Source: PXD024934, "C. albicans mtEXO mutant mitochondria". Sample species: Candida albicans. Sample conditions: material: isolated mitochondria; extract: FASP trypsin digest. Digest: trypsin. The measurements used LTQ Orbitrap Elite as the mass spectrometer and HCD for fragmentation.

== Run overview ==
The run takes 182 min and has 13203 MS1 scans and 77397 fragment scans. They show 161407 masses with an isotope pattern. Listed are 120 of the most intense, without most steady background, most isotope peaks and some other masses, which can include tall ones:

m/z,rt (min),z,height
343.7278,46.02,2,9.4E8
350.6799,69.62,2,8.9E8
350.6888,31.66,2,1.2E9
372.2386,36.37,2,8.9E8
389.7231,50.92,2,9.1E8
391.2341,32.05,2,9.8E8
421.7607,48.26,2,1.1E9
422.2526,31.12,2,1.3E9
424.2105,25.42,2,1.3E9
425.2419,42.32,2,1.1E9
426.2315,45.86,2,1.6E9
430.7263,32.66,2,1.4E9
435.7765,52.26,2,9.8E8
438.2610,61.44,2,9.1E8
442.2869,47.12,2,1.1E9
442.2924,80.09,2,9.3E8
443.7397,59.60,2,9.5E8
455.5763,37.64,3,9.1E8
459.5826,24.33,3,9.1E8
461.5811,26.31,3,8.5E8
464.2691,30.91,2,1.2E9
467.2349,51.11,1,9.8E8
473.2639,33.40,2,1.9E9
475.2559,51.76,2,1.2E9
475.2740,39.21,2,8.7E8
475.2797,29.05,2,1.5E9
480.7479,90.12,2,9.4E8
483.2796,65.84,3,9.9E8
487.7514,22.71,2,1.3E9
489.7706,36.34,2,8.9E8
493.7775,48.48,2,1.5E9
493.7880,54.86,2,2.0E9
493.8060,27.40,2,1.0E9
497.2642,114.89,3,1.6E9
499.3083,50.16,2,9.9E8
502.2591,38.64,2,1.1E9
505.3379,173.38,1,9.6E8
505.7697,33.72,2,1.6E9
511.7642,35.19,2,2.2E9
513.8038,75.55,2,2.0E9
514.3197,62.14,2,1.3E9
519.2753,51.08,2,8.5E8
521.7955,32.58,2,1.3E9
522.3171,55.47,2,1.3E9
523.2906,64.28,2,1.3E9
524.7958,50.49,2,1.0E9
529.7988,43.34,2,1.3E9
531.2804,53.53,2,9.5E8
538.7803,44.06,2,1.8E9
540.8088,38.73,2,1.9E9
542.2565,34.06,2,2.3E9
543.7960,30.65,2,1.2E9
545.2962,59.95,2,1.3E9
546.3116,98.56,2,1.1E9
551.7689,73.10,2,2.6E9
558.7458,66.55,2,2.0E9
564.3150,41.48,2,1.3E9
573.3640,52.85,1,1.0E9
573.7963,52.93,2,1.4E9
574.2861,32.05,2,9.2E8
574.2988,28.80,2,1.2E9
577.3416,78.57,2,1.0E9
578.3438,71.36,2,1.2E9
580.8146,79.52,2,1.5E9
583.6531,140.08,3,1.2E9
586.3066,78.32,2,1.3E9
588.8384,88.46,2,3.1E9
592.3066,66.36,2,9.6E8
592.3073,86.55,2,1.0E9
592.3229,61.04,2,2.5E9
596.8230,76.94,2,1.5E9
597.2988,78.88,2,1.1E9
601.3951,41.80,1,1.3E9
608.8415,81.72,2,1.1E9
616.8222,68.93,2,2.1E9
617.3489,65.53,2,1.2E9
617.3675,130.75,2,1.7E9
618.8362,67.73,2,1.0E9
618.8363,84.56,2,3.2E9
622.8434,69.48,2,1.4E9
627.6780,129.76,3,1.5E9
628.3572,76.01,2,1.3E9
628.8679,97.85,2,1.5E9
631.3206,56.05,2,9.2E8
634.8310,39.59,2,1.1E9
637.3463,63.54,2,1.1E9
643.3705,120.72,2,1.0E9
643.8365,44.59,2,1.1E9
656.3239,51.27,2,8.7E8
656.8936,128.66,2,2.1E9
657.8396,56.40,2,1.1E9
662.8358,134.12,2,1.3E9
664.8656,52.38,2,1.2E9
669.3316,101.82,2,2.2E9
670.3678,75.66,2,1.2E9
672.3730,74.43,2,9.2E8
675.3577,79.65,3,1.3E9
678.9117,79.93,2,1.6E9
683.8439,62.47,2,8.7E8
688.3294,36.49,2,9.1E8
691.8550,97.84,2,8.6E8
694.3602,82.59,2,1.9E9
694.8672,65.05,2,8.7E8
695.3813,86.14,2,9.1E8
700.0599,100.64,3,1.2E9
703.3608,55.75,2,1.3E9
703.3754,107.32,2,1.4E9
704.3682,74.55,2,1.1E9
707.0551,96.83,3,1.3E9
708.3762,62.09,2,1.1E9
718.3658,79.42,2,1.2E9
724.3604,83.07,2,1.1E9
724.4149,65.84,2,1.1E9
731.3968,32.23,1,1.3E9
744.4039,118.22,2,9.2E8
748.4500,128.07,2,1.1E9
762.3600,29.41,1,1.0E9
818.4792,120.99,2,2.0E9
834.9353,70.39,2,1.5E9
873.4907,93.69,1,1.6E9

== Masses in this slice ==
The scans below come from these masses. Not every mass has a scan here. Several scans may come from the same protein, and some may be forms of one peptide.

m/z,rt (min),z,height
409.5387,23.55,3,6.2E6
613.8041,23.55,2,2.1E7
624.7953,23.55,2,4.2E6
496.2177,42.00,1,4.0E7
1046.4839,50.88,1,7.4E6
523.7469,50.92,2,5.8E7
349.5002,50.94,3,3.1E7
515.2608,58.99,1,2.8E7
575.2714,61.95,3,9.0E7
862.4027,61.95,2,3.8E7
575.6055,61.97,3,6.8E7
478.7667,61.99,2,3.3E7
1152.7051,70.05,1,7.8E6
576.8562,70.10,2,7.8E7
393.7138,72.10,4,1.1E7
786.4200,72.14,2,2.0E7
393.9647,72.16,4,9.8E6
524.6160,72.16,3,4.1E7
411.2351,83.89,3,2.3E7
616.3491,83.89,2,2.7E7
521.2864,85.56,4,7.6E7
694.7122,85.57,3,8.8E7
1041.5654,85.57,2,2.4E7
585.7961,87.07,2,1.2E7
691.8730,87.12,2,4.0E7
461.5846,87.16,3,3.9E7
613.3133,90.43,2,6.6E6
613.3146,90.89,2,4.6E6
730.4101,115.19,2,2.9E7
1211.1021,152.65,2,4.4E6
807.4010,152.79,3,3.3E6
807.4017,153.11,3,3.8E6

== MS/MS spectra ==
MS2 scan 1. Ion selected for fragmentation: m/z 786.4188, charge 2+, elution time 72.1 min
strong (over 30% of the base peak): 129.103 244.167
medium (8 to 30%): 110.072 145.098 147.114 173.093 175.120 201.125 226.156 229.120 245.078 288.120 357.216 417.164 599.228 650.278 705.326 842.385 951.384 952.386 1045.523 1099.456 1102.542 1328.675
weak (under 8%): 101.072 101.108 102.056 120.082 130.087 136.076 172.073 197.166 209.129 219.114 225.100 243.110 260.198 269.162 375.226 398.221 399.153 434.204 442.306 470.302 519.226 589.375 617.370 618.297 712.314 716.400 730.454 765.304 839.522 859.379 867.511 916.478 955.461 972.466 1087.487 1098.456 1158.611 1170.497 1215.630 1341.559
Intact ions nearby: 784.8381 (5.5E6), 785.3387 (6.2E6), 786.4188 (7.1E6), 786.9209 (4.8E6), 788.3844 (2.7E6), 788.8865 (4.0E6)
Proposed sequence: KLDIFLHSVC[Carbamidomethyl]DPK
Chance of being right: 99%
Source protein: Elongation of fatty acids protein (CAALFM_C305280CA, Q5AN96)
Labelled peaks: 147.114 y1; 244.167 y2; 519.226 y4; 618.297 y5; 705.326 y6; 842.385 y7; 955.461 y8; 1102.542 y9; 1215.630 y10; 357.216 b3; 470.302 b4; 617.370 b5; 730.454 b6; 867.511 b7; 1328.675 b11; 129.103 y1-H2O; 130.087 y1-NH3; 226.156 y2-H2O; 101.108 a1; 442.306 a4; 589.375 a5; 839.522 a7; 225.100 internal HS; 398.221 internal FLH; 110.072 imm. H; 120.082 imm. F
Probably co-isolated: VEGNAFWDSESGDR (2+, m/z 784.84): 175.120 y1; 229.120 b2; 434.204 y4; 650.278 y6; 765.304 y7; 951.384 y8; 1098.456 y9

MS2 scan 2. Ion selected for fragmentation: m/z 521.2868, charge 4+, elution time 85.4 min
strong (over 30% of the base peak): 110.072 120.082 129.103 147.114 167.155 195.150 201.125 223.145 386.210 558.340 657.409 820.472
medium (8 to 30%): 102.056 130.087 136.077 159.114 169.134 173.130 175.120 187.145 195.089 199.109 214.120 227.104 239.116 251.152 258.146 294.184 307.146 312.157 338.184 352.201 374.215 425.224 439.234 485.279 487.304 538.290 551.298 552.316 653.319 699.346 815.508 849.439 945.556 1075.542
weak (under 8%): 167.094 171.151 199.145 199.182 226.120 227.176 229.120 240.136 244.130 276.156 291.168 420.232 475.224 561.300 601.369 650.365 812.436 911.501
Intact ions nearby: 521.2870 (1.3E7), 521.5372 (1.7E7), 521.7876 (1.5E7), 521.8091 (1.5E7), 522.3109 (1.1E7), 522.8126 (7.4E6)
Proposed sequence: VSLTHLIDKPEPVDYVEK
Chance of being right: 90%
Source protein: Mitochondrial 54S ribosomal protein YmL47 (CAALFM_C201030WA, A0A1D8PG94)
Labelled peaks: 147.114 y1; 276.156 y2; 538.290 y4; 653.319 y5; 849.439 y7; 425.224 y7 2+; 1075.542 y9; 561.300 y14 3+; 129.103 y1-H2O; 130.087 y1-NH3; 258.146 y2-H2O; 159.114 a2; 102.056 imm. E; 110.072 imm. H; 136.077 imm. Y
Probably co-isolated: THVNVVVIGHVDSGK (3+, m/z 520.96): 239.116 b2; 291.168 y3; 338.184 b3; 551.298 b5; 650.365 b6; 699.346 y7; 812.436 y8; 911.501 y9

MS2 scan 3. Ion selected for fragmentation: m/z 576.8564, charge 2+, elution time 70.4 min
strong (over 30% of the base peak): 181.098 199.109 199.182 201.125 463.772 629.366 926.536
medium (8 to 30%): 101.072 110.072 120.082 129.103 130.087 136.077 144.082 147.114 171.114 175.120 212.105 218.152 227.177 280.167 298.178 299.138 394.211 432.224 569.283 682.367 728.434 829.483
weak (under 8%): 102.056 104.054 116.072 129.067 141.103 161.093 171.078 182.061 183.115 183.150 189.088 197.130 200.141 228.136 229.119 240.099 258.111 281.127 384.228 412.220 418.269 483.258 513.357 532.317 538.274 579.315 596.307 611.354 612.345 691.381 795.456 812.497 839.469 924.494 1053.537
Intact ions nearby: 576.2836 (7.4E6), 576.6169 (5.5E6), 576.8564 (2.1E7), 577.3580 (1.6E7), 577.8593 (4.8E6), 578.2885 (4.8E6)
Proposed sequence: ILPTVPNSIAK
Chance of being right: 99%
Source protein: Elongation of fatty acids protein (CAALFM_C305280CA, Q5AN96)
Labelled peaks: 147.114 y1; 218.152 y2; 418.269 y4; 532.317 y5; 629.366 y6; 728.434 y7; 829.483 y8; 926.536 y9; 463.772 y9 2+; 227.177 b2; 129.103 y1-H2O; 130.087 y1-NH3; 200.141 y2-H2O; 201.125 y2-NH3; 611.354 y6-H2O; 612.345 y6-NH3; 199.182 a2; 171.114 internal PT-CO; 181.098 internal PT-H2O; 197.130 internal VP; 199.109 internal PT; 212.105 internal PN; 280.167 internal PTV-H2O; 281.127 internal PNS-H2O; 298.178 internal PTV; 299.138 internal PNS; 412.220 internal TVPN; 483.258 internal PNSIA; 596.307 internal PTVPNS

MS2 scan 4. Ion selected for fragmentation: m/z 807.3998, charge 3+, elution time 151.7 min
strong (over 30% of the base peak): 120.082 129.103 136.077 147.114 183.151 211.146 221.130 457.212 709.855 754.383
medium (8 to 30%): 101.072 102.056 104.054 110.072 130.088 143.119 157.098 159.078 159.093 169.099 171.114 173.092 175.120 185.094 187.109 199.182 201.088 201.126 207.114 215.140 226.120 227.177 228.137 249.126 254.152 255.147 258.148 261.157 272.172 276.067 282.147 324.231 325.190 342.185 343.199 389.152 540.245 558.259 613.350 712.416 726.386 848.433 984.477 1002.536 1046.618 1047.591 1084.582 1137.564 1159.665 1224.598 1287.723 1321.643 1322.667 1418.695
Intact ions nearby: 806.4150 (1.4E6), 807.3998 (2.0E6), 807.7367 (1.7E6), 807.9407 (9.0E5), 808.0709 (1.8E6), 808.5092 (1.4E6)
Proposed sequence: TFPPFDTPVPPSPFENEFLNK
Chance of being right: 90%
Source protein: Elongation of fatty acids protein (CAALFM_C305280CA, Q5AN96)
Labelled peaks: 147.114 y1; 261.157 y2; 1137.564 y9; 1224.598 y10; 1321.643 y11; 1418.695 y12; 709.855 y12 2+; 249.126 b2; 129.103 y1-H2O; 130.088 y1-NH3; 221.130 a2; 282.147 internal PPS; 342.185 internal FPP; 457.212 internal PPFD; 558.259 internal PPFDT; 102.056 imm. E; 120.082 imm. F

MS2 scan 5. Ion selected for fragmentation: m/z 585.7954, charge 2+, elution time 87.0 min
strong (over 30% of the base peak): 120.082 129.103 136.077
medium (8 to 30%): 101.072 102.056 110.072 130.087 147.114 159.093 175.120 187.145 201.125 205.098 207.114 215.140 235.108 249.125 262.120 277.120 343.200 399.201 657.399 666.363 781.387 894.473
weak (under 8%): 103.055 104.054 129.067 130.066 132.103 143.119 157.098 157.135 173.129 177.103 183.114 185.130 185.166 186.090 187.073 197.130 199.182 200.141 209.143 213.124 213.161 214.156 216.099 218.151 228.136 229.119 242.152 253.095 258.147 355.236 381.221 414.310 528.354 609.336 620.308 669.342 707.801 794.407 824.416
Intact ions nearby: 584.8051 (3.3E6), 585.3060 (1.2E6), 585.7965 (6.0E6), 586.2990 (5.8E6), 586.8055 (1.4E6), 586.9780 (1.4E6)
Proposed sequence: FEIDGPIHDK
Chance of being right: 99%
Source protein: Mitochondrial 54S ribosomal protein YmL47 (CAALFM_C201030WA, A0A1D8PG94)
Labelled peaks: 147.114 y1; 399.201 y3; 609.336 y5; 666.363 y6; 781.387 y7; 894.473 y8; 277.120 b2; 129.103 y1-H2O; 130.087 y1-NH3; 249.125 a2; 102.056 imm. E; 110.072 imm. H; 120.082 imm. F

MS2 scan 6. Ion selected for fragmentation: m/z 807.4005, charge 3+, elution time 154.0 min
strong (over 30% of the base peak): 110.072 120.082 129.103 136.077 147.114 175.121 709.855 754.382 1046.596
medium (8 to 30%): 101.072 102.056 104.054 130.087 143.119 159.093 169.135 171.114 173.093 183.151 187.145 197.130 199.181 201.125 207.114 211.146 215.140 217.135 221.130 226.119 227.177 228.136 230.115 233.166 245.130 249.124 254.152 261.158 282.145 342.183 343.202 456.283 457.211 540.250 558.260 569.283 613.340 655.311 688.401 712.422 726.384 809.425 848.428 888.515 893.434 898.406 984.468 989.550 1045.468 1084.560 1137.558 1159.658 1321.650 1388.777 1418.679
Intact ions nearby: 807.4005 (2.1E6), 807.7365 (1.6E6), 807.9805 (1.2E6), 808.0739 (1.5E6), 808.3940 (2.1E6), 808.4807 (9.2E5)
The same precursor as scan 4, but 2 min later. Recurring here: scan 4's b2, y1, y2, y9, y11, y12 and y12 2+.
Proposed sequence: TFPPFDTPVPPSPFENEFLNK
Chance of being right: 90%
Source protein: Elongation of fatty acids protein (CAALFM_C305280CA, Q5AN96)
Labelled peaks: 147.114 y1; 261.158 y2; 893.434 y7; 1137.558 y9; 569.283 y9 2+; 1321.650 y11; 1418.679 y12; 709.855 y12 2+; 249.124 b2; 129.103 y1-H2O; 130.087 y1-NH3; 221.130 a2; 282.145 internal PPS; 342.183 internal FPP; 457.211 internal PPFD; 558.260 internal PPFDT; 655.311 internal PPFDTP; 102.056 imm. E; 120.082 imm. F

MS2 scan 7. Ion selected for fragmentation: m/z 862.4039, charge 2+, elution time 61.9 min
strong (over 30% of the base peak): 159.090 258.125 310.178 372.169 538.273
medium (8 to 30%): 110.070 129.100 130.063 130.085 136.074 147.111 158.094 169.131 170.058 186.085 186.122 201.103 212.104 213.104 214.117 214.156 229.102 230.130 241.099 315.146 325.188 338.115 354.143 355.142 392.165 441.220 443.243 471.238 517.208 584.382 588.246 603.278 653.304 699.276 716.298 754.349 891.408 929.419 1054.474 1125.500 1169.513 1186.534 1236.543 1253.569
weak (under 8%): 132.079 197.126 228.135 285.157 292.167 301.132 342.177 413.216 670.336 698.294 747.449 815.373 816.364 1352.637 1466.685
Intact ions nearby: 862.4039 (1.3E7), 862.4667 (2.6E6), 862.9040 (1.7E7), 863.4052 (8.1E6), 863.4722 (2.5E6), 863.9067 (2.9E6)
Proposed sequence: WANVQAYHTDPMYK
Chance of being right: 99%
Source protein: Mitochondrial 54S ribosomal protein YmL47 (CAALFM_C201030WA, A0A1D8PG94)
Labelled peaks: 310.178 y2; 441.220 y3; 538.273 y4; 653.304 y5; 754.349 y6; 891.408 y7; 1054.474 y8; 1125.500 y9; 1253.569 y10; 1352.637 y11; 1466.685 y12; 258.125 b2; 372.169 b3; 471.238 b4; 670.336 b6; 1186.534 b10; 130.085 y1-NH3; 292.167 y2-H2O; 1236.543 y10-NH3; 355.142 b3-NH3; 1169.513 b10-NH3; 230.130 a2; 443.243 a4; 228.135 internal VQ; 229.102 internal PM; 285.157 internal ANV; 301.132 internal YH; 342.177 internal NVQ; 354.143 internal HTD; 392.165 internal PMY; 413.216 internal ANVQ; 517.208 internal YHTD; 110.070 imm. H

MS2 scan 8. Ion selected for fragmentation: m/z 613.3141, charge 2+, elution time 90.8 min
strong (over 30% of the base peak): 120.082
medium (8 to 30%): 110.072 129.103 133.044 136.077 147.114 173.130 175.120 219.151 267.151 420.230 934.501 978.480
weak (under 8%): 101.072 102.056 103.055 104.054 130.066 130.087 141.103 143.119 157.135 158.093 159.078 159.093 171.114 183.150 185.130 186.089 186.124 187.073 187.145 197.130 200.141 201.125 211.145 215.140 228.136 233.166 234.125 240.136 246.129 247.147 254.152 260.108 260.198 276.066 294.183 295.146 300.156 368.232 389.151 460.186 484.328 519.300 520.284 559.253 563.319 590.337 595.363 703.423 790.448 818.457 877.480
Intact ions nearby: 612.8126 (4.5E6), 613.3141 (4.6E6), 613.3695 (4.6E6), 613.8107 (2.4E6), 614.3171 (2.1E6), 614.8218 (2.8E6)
Proposed sequence: FVC[Carbamidomethyl]DLAVC[Carbamidomethyl]IK picked at isotope +1
Chance of being right: 99%
Source protein: Mitochondrial 54S ribosomal protein YmL47 (CAALFM_C201030WA, A0A1D8PG94)
Labelled peaks: 147.114 y1; 260.198 y2; 420.230 y3; 519.300 y4; 590.337 y5; 703.423 y6; 818.457 y7; 978.480 y8; 247.147 b2; 129.103 y1-H2O; 130.087 y1-NH3; 219.151 a2; 300.156 internal DLA; 389.151 internal C[Carbamidomethyl]DL; 460.186 internal C[Carbamidomethyl]DLA; 120.082 imm. F; 133.044 imm. C(cam)

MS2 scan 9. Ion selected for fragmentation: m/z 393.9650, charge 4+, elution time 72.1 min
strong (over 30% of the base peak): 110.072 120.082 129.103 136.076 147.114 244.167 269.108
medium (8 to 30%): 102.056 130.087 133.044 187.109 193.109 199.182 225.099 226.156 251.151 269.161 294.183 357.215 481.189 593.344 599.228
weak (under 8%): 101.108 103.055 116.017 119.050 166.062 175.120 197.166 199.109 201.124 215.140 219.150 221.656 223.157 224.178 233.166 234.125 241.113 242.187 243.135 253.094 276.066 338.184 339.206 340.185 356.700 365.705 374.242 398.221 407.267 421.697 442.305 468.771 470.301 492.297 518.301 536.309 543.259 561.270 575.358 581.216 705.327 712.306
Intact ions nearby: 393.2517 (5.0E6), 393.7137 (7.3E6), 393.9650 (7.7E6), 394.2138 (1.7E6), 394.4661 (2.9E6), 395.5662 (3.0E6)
Proposed sequence: KLDIFLHSVC[Carbamidomethyl]DPK picked at isotope +1
Chance of being right: 99%
Source protein: Elongation of fatty acids protein (CAALFM_C305280CA, Q5AN96)
Labelled peaks: 147.114 y1; 244.167 y2; 705.327 y6; 421.697 y7 2+; 242.187 b2; 357.215 b3; 470.301 b4; 129.103 y1-H2O; 130.087 y1-NH3; 226.156 y2-H2O; 543.259 y9-NH3 2+; 224.178 b2-H2O; 339.206 b3-H2O; 340.185 b3-NH3; 468.771 b8-H2O 2+; 518.301 b9-H2O 2+; 101.108 a1; 442.305 a4; 187.109 internal SV; 223.157 internal LH-CO; 225.099 internal HS; 251.151 internal LH; 276.066 internal C[Carbamidomethyl]D; 338.184 internal LHS; 398.221 internal FLH; 110.072 imm. H; 120.082 imm. F; 133.044 imm. C(cam)

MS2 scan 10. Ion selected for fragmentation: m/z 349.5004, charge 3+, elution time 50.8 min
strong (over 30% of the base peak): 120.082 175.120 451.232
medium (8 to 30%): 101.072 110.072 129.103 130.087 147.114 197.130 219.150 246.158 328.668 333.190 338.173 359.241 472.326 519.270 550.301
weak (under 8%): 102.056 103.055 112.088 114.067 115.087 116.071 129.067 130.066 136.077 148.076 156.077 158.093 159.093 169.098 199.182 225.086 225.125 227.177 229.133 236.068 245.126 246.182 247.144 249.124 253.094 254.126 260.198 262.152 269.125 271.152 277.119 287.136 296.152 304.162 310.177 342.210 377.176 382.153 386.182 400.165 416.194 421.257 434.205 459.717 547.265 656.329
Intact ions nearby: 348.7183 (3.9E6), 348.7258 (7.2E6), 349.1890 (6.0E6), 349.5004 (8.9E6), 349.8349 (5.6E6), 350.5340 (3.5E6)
Proposed sequence: GAFDHWASR
Chance of being right: 99%
Source protein: Mitochondrial 54S ribosomal protein YmL47 (CAALFM_C201030WA, A0A1D8PG94)
Labelled peaks: 175.120 y1; 262.152 y2; 333.190 y3; 519.270 y4; 656.329 y5; 328.668 y5 2+; 386.182 y6 2+; 459.717 y7 2+; 129.067 b2; 158.093 y1-NH3; 245.126 y2-NH3; 377.176 y6-H2O 2+; 101.072 a2; 253.094 internal DH; 400.165 internal FDH; 110.072 imm. H; 112.088 imm. R-NH3; 120.082 imm. F; 159.093 imm. W

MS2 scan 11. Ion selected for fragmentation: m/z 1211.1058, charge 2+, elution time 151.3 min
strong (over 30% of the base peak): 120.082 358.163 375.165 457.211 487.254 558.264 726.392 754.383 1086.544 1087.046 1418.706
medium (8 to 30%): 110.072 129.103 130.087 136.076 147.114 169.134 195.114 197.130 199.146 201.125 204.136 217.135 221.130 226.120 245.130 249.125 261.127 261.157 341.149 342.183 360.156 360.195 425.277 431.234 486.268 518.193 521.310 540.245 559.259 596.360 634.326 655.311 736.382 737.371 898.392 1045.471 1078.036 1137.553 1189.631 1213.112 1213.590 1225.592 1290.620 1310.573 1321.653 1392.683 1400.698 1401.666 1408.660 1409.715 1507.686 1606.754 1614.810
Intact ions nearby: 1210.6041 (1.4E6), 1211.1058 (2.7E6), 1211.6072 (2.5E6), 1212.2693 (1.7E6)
Proposed sequence: TFPPFDTPVPPSPFENEFLNK picked at isotope +1
Chance of being right: 90%
Source protein: Elongation of fatty acids protein (CAALFM_C305280CA, Q5AN96)
Labelled peaks: 147.114 y1; 261.157 y2; 521.310 y4; 1321.653 y11; 1418.706 y12; 1086.544 y19 2+; 249.125 b2; 129.103 y1-H2O; 130.087 y1-NH3; 1400.698 y12-H2O; 1401.666 y12-NH3; 1078.036 y19-NH3 2+; 221.130 a2; 342.183 internal FPP; 360.156 internal PFD; 457.211 internal PPFD; 558.264 internal PPFDT; 655.311 internal PPFDTP; 120.082 imm. F; 1087.046 y19 2+ iso1

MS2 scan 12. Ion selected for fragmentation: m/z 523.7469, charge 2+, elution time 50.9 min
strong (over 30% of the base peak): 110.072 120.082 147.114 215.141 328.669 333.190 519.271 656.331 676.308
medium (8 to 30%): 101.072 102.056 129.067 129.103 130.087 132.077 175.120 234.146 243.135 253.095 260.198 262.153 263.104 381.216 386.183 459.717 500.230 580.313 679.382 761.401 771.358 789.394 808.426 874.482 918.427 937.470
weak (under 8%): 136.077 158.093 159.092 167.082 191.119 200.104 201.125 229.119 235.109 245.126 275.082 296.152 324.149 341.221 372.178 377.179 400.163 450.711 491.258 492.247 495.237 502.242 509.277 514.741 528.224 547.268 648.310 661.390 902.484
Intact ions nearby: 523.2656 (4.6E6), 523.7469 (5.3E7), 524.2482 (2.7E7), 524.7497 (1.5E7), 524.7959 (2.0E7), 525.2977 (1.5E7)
Same neutral mass as scan 10, in a different charge state and at about the same time. Recurring here: scan 10's y1, y2, y3, y4, y5, y5 2+, y6 2+ and y7 2+.
Proposed sequence: GAFDHWASR
Chance of being right: 99%
Source protein: Mitochondrial 54S ribosomal protein YmL47 (CAALFM_C201030WA, A0A1D8PG94)
Labelled peaks: 175.120 y1; 262.153 y2; 333.190 y3; 519.271 y4; 656.331 y5; 328.669 y5 2+; 771.358 y6; 386.183 y6 2+; 918.427 y7; 459.717 y7 2+; 495.237 y8 2+; 129.067 b2; 528.224 b5; 158.093 y1-NH3; 245.126 y2-NH3; 502.242 y4-NH3; 377.179 y6-H2O 2+; 450.711 y7-H2O 2+; 101.072 a2; 500.230 a5; 514.741 precursor-H2O 2+; 235.109 internal FD-CO; 253.095 internal DH; 263.104 internal FD; 296.152 internal HW-CO; 324.149 internal HW; 400.163 internal FDH; 110.072 imm. H; 120.082 imm. F; 159.092 imm. W

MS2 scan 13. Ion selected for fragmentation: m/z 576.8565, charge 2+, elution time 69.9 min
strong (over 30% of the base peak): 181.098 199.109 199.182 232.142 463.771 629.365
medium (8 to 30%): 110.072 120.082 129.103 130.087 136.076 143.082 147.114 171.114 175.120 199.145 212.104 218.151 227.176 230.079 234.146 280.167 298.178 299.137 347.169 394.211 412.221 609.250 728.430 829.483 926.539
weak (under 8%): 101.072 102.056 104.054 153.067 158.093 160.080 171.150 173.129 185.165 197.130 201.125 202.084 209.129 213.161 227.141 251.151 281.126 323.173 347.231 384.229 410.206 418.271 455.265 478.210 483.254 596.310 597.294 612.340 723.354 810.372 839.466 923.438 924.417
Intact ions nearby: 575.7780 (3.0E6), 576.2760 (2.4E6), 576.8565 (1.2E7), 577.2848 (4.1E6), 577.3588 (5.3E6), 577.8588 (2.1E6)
Same precursor as scan 3. The peaks in common include scan 3's y1, y2, y4, y6, y7, y8, y9 and y9 2+.
Proposed sequence: ILPTVPNSIAK
Chance of being right: 99%
Source protein: Elongation of fatty acids protein (CAALFM_C305280CA, Q5AN96)
Labelled peaks: 147.114 y1; 218.151 y2; 418.271 y4; 629.365 y6; 728.430 y7; 829.483 y8; 926.539 y9; 463.771 y9 2+; 227.176 b2; 129.103 y1-H2O; 130.087 y1-NH3; 201.125 y2-NH3; 612.340 y6-NH3; 199.182 a2; 171.114 internal PT-CO; 181.098 internal PT-H2O; 197.130 internal VP; 199.109 internal PT; 202.084 internal NS; 212.104 internal PN; 280.167 internal PTV-H2O; 281.126 internal PNS-H2O; 298.178 internal PTV; 299.137 internal PNS; 412.221 internal TVPN; 596.310 internal PTVPNS

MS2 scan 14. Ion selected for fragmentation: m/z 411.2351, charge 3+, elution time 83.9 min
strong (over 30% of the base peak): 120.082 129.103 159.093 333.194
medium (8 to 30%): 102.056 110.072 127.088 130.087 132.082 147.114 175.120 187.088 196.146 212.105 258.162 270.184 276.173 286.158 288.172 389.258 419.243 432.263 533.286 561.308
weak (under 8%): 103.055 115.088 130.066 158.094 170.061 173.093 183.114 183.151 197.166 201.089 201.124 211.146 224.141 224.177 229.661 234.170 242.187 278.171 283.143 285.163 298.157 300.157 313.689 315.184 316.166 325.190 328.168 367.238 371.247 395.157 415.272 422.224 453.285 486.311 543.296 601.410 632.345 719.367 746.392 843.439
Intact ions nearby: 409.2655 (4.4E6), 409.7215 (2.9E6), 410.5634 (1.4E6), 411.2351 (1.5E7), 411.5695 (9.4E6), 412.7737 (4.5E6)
Proposed sequence: FKLPNAEVWK
Chance of being right: 99%
Source protein: Elongation of fatty acids protein (CAALFM_C305280CA, Q5AN96)
Labelled peaks: 147.114 y1; 333.194 y2; 432.263 y3; 561.308 y4; 632.345 y5; 746.392 y6; 843.439 y7; 422.224 y7 2+; 276.173 b2; 389.258 b3; 486.311 b4; 543.296 b9 2+; 129.103 y1-H2O; 130.087 y1-NH3; 315.184 y2-H2O; 316.166 y2-NH3; 258.162 b2-H2O; 371.247 b3-H2O; 173.093 internal AE-CO; 183.151 internal LP-CO; 201.089 internal AE; 211.146 internal LP; 212.105 internal PN; 242.187 internal KL; 283.143 internal PNA; 286.158 internal VW; 300.157 internal AEV; 325.190 internal LPN; 453.285 internal KLPN; 102.056 imm. E; 120.082 imm. F; 159.093 imm. W

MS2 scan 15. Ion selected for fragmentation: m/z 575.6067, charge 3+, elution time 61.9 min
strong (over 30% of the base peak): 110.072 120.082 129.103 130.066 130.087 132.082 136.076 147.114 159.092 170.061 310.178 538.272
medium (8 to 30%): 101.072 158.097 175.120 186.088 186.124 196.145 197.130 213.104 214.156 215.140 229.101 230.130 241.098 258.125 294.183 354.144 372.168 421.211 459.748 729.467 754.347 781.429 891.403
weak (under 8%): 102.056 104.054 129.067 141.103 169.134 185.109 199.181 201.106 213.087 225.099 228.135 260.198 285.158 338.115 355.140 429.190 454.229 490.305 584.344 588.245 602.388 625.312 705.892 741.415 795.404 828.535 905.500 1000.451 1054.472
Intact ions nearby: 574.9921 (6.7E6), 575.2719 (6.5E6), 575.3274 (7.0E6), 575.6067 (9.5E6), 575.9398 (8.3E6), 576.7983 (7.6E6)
Proposed sequence: WANVQAYHTDPMYK picked at isotope +1
Chance of being right: 99%
Source protein: Mitochondrial 54S ribosomal protein YmL47 (CAALFM_C201030WA, A0A1D8PG94)
Labelled peaks: 147.114 y1; 310.178 y2; 538.272 y4; 754.347 y6; 891.403 y7; 1054.472 y8; 258.125 b2; 372.168 b3; 129.103 y1-H2O; 130.087 y1-NH3; 355.140 b3-NH3; 230.130 a2; 186.088 internal AN; 201.106 internal PM-CO; 213.087 internal DP; 228.135 internal VQ; 229.101 internal PM; 285.158 internal ANV; 354.144 internal HTD; 101.072 imm. Q; 104.054 imm. M; 110.072 imm. H; 136.076 imm. Y; 159.092 imm. W

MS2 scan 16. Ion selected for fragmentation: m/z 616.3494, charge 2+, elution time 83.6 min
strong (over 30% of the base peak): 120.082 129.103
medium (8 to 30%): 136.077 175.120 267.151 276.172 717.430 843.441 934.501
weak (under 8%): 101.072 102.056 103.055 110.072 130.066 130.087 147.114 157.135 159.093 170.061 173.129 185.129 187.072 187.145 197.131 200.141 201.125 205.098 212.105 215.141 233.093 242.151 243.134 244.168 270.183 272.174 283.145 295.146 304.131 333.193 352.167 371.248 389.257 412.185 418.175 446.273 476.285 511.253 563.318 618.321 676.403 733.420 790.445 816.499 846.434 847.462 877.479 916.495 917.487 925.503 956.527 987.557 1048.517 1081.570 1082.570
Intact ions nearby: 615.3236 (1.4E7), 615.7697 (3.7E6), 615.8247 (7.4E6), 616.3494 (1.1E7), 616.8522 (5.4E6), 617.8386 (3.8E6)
The same neutral mass as scan 14, at another charge and at about the same time. Recurring here: scan 14's b2, b3, y1, y2 and y7.
Proposed sequence: FKLPNAEVWK
Chance of being right: 90%
Source protein: Elongation of fatty acids protein (CAALFM_C305280CA, Q5AN96)
Labelled peaks: 147.114 y1; 333.193 y2; 843.441 y7; 956.527 y8; 276.172 b2; 389.257 b3; 129.103 y1-H2O; 130.087 y1-NH3; 371.248 b3-H2O; 412.185 internal PNAE; 511.253 internal PNAEV; 102.056 imm. E; 120.082 imm. F; 159.093 imm. W
Probably co-isolated: FFGSGGLSSTIR (2+, m/z 614.82): 175.120 y1; 295.146 b2; 352.167 b3; 476.285 y4; 563.318 y5; 676.403 y6; 733.420 y7; 790.445 y8; 877.479 y9; 934.501 y10; 1081.570 y11

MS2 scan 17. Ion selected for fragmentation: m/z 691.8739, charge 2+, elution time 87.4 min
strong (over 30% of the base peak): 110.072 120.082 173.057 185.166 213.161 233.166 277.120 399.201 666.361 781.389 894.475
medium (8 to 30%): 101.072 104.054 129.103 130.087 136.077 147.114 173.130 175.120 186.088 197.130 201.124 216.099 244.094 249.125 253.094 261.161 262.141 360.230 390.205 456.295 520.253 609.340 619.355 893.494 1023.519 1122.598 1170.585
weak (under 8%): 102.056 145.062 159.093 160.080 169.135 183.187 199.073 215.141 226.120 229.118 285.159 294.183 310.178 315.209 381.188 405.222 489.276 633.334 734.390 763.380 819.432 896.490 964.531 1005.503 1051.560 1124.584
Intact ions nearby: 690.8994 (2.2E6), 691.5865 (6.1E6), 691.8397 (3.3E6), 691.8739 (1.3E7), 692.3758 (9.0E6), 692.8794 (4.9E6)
Relative to scan 5, the neutral mass is about 212.16 Da heavier. Shared peaks include that scan's y1, y3, y5, y6, y7 and y8. Shifted by that mass: scan 5's b2 to 489.276 (b4 here).
Proposed sequence: VLFEIDGPIHDK
Chance of being right: 99%
Source protein: Mitochondrial 54S ribosomal protein YmL47 (CAALFM_C201030WA, A0A1D8PG94)
Labelled peaks: 147.114 y1; 262.141 y2; 399.201 y3; 609.340 y5; 666.361 y6; 781.389 y7; 894.475 y8; 1023.519 y9; 1170.585 y10; 213.161 b2; 360.230 b3; 489.276 b4; 129.103 y1-H2O; 130.087 y1-NH3; 381.188 y3-H2O; 763.380 y7-H2O; 1005.503 y9-H2O; 633.334 y11-H2O 2+; 185.166 a2; 145.062 internal DG-CO; 173.057 internal DG; 201.124 internal ID-CO; 229.118 internal ID; 233.166 internal LF-CO; 249.125 internal FE-CO; 253.094 internal HD; 261.161 internal LF; 277.120 internal FE; 390.205 internal LFE; 102.056 imm. E; 110.072 imm. H; 120.082 imm. F

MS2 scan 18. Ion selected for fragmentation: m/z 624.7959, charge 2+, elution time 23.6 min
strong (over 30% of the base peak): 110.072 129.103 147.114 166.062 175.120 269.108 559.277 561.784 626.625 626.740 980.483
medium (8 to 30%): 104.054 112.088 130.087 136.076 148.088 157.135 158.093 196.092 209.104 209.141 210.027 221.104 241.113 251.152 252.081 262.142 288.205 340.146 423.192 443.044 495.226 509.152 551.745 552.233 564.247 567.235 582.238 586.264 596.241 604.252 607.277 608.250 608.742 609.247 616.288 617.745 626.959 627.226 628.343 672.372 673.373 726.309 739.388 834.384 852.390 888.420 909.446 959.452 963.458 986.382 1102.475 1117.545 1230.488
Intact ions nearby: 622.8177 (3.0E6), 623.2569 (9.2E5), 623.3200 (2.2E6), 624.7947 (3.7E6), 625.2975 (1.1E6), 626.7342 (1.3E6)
Proposed sequence: no reliable match

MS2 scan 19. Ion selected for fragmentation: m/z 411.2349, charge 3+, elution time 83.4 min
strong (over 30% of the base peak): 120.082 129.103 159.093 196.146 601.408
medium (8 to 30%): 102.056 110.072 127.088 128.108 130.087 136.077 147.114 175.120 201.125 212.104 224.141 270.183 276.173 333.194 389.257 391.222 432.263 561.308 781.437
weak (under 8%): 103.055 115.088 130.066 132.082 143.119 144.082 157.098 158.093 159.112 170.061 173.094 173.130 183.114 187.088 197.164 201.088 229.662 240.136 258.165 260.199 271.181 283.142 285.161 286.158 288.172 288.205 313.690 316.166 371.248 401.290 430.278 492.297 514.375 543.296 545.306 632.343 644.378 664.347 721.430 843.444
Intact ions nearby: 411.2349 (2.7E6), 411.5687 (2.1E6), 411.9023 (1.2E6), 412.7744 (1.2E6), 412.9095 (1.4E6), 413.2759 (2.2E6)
Same precursor as scan 14. Recurring here: that scan's b3, b9 2+, y1, y2, y3, y4, y5 and y7.
Proposed sequence: FKLPNAEVWK
Chance of being right: 99%
Source protein: Elongation of fatty acids protein (CAALFM_C305280CA, Q5AN96)
Labelled peaks: 147.114 y1; 333.194 y2; 432.263 y3; 561.308 y4; 632.343 y5; 843.444 y7; 276.173 b2; 389.257 b3; 543.296 b9 2+; 129.103 y1-H2O; 130.087 y1-NH3; 316.166 y2-NH3; 258.165 b2-H2O; 371.248 b3-H2O; 283.142 internal PNA; 102.056 imm. E; 120.082 imm. F; 159.093 imm. W

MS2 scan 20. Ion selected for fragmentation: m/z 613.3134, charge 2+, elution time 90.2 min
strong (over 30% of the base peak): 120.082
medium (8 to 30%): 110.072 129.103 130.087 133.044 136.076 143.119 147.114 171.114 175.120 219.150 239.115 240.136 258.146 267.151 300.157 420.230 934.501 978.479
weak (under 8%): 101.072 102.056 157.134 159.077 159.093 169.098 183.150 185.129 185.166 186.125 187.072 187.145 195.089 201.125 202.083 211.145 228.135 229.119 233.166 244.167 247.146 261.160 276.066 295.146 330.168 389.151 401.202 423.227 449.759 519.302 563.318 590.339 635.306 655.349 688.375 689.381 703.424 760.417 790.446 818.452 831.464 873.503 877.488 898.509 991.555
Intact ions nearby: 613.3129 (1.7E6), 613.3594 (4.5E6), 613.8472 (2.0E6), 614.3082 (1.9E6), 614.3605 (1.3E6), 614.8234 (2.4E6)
Proposed sequence: FVC[Carbamidomethyl]DLAVC[Carbamidomethyl]IK picked at isotope +1
Chance of being right: 98%
Source protein: Mitochondrial 54S ribosomal protein YmL47 (CAALFM_C201030WA, A0A1D8PG94)
Labelled peaks: 147.114 y1; 420.230 y3; 519.302 y4; 590.339 y5; 703.424 y6; 818.452 y7; 978.479 y8; 247.146 b2; 129.103 y1-H2O; 130.087 y1-NH3; 219.150 a2; 300.157 internal DLA; 389.151 internal C[Carbamidomethyl]DL; 120.082 imm. F; 133.044 imm. C(cam)

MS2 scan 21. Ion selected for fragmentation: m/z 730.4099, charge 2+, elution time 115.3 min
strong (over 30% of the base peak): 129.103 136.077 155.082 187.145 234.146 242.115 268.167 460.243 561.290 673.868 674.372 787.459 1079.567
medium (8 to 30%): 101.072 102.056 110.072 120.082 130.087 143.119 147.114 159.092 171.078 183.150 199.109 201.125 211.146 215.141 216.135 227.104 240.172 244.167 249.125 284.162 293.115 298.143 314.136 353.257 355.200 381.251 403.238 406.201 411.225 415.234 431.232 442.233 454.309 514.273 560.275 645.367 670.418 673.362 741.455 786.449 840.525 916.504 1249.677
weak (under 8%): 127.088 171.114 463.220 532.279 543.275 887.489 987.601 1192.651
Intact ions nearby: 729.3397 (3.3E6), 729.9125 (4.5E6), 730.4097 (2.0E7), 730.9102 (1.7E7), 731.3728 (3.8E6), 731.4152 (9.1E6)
Proposed sequence: LPGLYEIITPESK
Chance of being right: 99%
Source protein: Mitochondrial 54S ribosomal protein YmL47 (CAALFM_C201030WA, A0A1D8PG94)
Labelled peaks: 147.114 y1; 234.146 y2; 460.243 y4; 561.290 y5; 674.372 y6; 787.459 y7; 916.504 y8; 1079.567 y9; 1192.651 y10; 1249.677 y11; 673.868 y12 2+; 211.146 b2; 268.167 b3; 381.251 b4; 673.362 b6; 786.449 b7; 129.103 y1-H2O; 130.087 y1-NH3; 216.135 y2-H2O; 442.233 y4-H2O; 543.275 y5-H2O; 183.150 a2; 240.172 a3; 353.257 a4; 645.367 a6; 127.088 internal PG-CO; 143.119 internal GL-CO; 155.082 internal PG; 171.114 internal GL; 187.145 internal IT-CO; 199.109 internal TP; 215.141 internal IT; 227.104 internal PE; 293.115 internal YE; 314.136 internal PES; 406.201 internal LYE; 431.232 internal PGLY; 463.220 internal GLYE; 560.275 internal PGLYE; 102.056 imm. E; 136.077 imm. Y

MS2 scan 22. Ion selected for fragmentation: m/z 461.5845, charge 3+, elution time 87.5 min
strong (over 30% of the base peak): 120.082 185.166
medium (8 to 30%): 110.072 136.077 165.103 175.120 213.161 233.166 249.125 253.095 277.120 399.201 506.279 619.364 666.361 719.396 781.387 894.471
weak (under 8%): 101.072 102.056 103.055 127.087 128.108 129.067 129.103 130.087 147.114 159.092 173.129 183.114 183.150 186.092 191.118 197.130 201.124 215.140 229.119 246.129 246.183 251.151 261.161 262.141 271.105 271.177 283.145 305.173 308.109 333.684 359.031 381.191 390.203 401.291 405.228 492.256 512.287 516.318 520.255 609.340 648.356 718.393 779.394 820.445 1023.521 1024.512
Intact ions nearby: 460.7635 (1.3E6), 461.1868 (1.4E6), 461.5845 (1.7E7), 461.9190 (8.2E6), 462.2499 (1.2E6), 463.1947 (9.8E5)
The same neutral mass as scan 17, at another charge and at about the same time. Recurring here: that scan's y1, y2, y3, y5, y6, y7, y8 and y9.
Proposed sequence: VLFEIDGPIHDK
Chance of being right: 99%
Source protein: Mitochondrial 54S ribosomal protein YmL47 (CAALFM_C201030WA, A0A1D8PG94)
Labelled peaks: 147.114 y1; 262.141 y2; 399.201 y3; 512.287 y4; 609.340 y5; 305.173 y5 2+; 666.361 y6; 333.684 y6 2+; 781.387 y7; 894.471 y8; 1023.521 y9; 213.161 b2; 129.103 y1-H2O; 130.087 y1-NH3; 381.191 y3-H2O; 648.356 y6-H2O; 185.166 a2; 201.124 internal ID-CO; 229.119 internal ID; 233.166 internal LF-CO; 249.125 internal FE-CO; 251.151 internal IH; 253.095 internal HD; 261.161 internal LF; 277.120 internal FE; 390.203 internal LFE; 405.228 internal GPIH; 102.056 imm. E; 110.072 imm. H; 120.082 imm. F

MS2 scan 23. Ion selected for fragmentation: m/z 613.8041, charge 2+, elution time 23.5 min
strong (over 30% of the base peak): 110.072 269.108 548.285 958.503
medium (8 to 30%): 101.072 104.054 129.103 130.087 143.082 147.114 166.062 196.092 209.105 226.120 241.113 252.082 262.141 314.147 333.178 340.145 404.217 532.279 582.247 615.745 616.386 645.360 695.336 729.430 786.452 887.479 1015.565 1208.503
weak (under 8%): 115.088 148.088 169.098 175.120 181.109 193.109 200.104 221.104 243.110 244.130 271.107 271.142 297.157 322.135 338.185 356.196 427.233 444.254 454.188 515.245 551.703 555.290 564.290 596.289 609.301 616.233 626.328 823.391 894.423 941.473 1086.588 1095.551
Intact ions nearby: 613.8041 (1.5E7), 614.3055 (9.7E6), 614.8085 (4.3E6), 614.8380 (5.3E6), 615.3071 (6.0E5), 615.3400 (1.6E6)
Proposed sequence: MHANQLQAADK
Chance of being right: 99%
Source protein: Mitochondrial 54S ribosomal protein YmL47 (CAALFM_C201030WA, A0A1D8PG94)
Labelled peaks: 147.114 y1; 262.141 y2; 333.178 y3; 404.217 y4; 532.279 y5; 645.360 y6; 958.503 y9; 1095.551 y10; 548.285 y10 2+; 269.108 b2; 340.145 b3; 454.188 b4; 582.247 b5; 695.336 b6; 823.391 b7; 894.423 b8; 129.103 y1-H2O; 130.087 y1-NH3; 244.130 y2-H2O; 515.245 y5-NH3; 941.473 y9-NH3; 322.135 b3-H2O; 241.113 a2; 115.088 internal AA-CO; 143.082 internal AA; 181.109 internal HA-CO; 200.104 internal QA; 209.105 internal HA; 243.110 internal NQ; 271.142 internal QAA; 314.147 internal ANQ; 356.196 internal NQL; 427.233 internal ANQL; 101.072 imm. Q; 104.054 imm. M; 110.072 imm. H

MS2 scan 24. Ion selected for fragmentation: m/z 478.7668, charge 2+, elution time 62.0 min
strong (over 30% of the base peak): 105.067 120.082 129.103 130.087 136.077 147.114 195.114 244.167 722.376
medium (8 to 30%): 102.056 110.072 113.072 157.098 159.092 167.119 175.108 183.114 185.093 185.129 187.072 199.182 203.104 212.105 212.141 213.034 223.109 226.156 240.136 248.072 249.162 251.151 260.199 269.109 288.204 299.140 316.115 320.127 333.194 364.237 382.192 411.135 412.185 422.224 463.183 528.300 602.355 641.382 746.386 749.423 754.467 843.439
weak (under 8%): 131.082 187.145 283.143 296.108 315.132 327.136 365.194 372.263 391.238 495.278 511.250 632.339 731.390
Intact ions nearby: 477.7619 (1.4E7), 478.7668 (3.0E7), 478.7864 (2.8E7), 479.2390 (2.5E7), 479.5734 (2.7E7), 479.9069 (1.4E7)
Compared with scan 19, the neutral mass is about 275.16 Da lighter. Recurring here: that scan's y1, y2, y5 and y7.
Proposed sequence: LPNAEVWK
Chance of being right: 99%
Source protein: Elongation of fatty acids protein (CAALFM_C305280CA, Q5AN96)
Labelled peaks: 147.114 y1; 333.194 y2; 632.339 y5; 746.386 y6; 843.439 y7; 422.224 y7 2+; 129.103 y1-H2O; 130.087 y1-NH3; 102.056 imm. E; 159.092 imm. W

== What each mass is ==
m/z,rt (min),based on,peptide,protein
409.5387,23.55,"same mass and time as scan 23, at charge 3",MHANQLQAADK,Mitochondrial 54S ribosomal protein YmL47 (A0A1D8PG94)
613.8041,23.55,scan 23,MHANQLQAADK,Mitochondrial 54S ribosomal protein YmL47 (A0A1D8PG94)
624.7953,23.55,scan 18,unknown,-
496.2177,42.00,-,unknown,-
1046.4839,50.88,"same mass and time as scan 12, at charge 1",GAFDHWASR,Mitochondrial 54S ribosomal protein YmL47 (A0A1D8PG94)
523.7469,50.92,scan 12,GAFDHWASR,Mitochondrial 54S ribosomal protein YmL47 (A0A1D8PG94)
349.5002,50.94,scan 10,GAFDHWASR,Mitochondrial 54S ribosomal protein YmL47 (A0A1D8PG94)
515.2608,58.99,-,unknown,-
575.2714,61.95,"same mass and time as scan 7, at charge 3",WANVQAYHTDPMYK,Mitochondrial 54S ribosomal protein YmL47 (A0A1D8PG94)
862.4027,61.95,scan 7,WANVQAYHTDPMYK,Mitochondrial 54S ribosomal protein YmL47 (A0A1D8PG94)
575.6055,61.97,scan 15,WANVQAYHTDPMYK picked at isotope +1,Mitochondrial 54S ribosomal protein YmL47 (A0A1D8PG94)
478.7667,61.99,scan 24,LPNAEVWK,Elongation of fatty acids protein (Q5AN96)
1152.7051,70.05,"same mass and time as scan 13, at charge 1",ILPTVPNSIAK,Elongation of fatty acids protein (Q5AN96)
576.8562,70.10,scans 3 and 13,ILPTVPNSIAK,Elongation of fatty acids protein (Q5AN96)
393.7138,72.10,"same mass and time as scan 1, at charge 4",KLDIFLHSVC[Carbamidomethyl]DPK,Elongation of fatty acids protein (Q5AN96)
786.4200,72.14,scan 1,KLDIFLHSVC[Carbamidomethyl]DPK,Elongation of fatty acids protein (Q5AN96)
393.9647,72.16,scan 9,KLDIFLHSVC[Carbamidomethyl]DPK picked at isotope +1,Elongation of fatty acids protein (Q5AN96)
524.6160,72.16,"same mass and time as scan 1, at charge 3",KLDIFLHSVC[Carbamidomethyl]DPK,Elongation of fatty acids protein (Q5AN96)
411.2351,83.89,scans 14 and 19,FKLPNAEVWK,Elongation of fatty acids protein (Q5AN96)
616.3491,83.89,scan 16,FKLPNAEVWK,Elongation of fatty acids protein (Q5AN96)
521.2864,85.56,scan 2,VSLTHLIDKPEPVDYVEK,Mitochondrial 54S ribosomal protein YmL47 (A0A1D8PG94)
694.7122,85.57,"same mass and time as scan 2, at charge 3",VSLTHLIDKPEPVDYVEK,Mitochondrial 54S ribosomal protein YmL47 (A0A1D8PG94)
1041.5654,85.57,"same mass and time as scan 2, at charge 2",VSLTHLIDKPEPVDYVEK,Mitochondrial 54S ribosomal protein YmL47 (A0A1D8PG94)
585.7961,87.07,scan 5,FEIDGPIHDK,Mitochondrial 54S ribosomal protein YmL47 (A0A1D8PG94)
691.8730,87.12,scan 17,VLFEIDGPIHDK,Mitochondrial 54S ribosomal protein YmL47 (A0A1D8PG94)
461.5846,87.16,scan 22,VLFEIDGPIHDK,Mitochondrial 54S ribosomal protein YmL47 (A0A1D8PG94)
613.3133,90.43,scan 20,FVC[Carbamidomethyl]DLAVC[Carbamidomethyl]IK picked at isotope +1,Mitochondrial 54S ribosomal protein YmL47 (A0A1D8PG94)
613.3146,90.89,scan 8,FVC[Carbamidomethyl]DLAVC[Carbamidomethyl]IK picked at isotope +1,Mitochondrial 54S ribosomal protein YmL47 (A0A1D8PG94)
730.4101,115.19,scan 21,LPGLYEIITPESK,Mitochondrial 54S ribosomal protein YmL47 (A0A1D8PG94)
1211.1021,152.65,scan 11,TFPPFDTPVPPSPFENEFLNK picked at isotope +1,Elongation of fatty acids protein (Q5AN96)
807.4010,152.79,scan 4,TFPPFDTPVPPSPFENEFLNK,Elongation of fatty acids protein (Q5AN96)
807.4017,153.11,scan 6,TFPPFDTPVPPSPFENEFLNK,Elongation of fatty acids protein (Q5AN96)

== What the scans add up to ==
- Scans 1, 3, 4, 6, 9, 11, 13, 14, 16, 19 and 24: 5 peptides of Elongation of fatty acids protein (CAALFM_C305280CA, Q5AN96). These scans cover residues 5-35, 95-105 and 157-169 of its 353 residues.
- Scans 2, 5, 7, 8, 10, 12, 15, 17, 20, 21, 22 and 23: 8 peptides of Mitochondrial 54S ribosomal protein YmL47 (CAALFM_C201030WA, A0A1D8PG94). These scans cover residues 69-79, 96-105, 116-124, 130-141, 154-166, 169-186 and 195-208 of its 213 residues.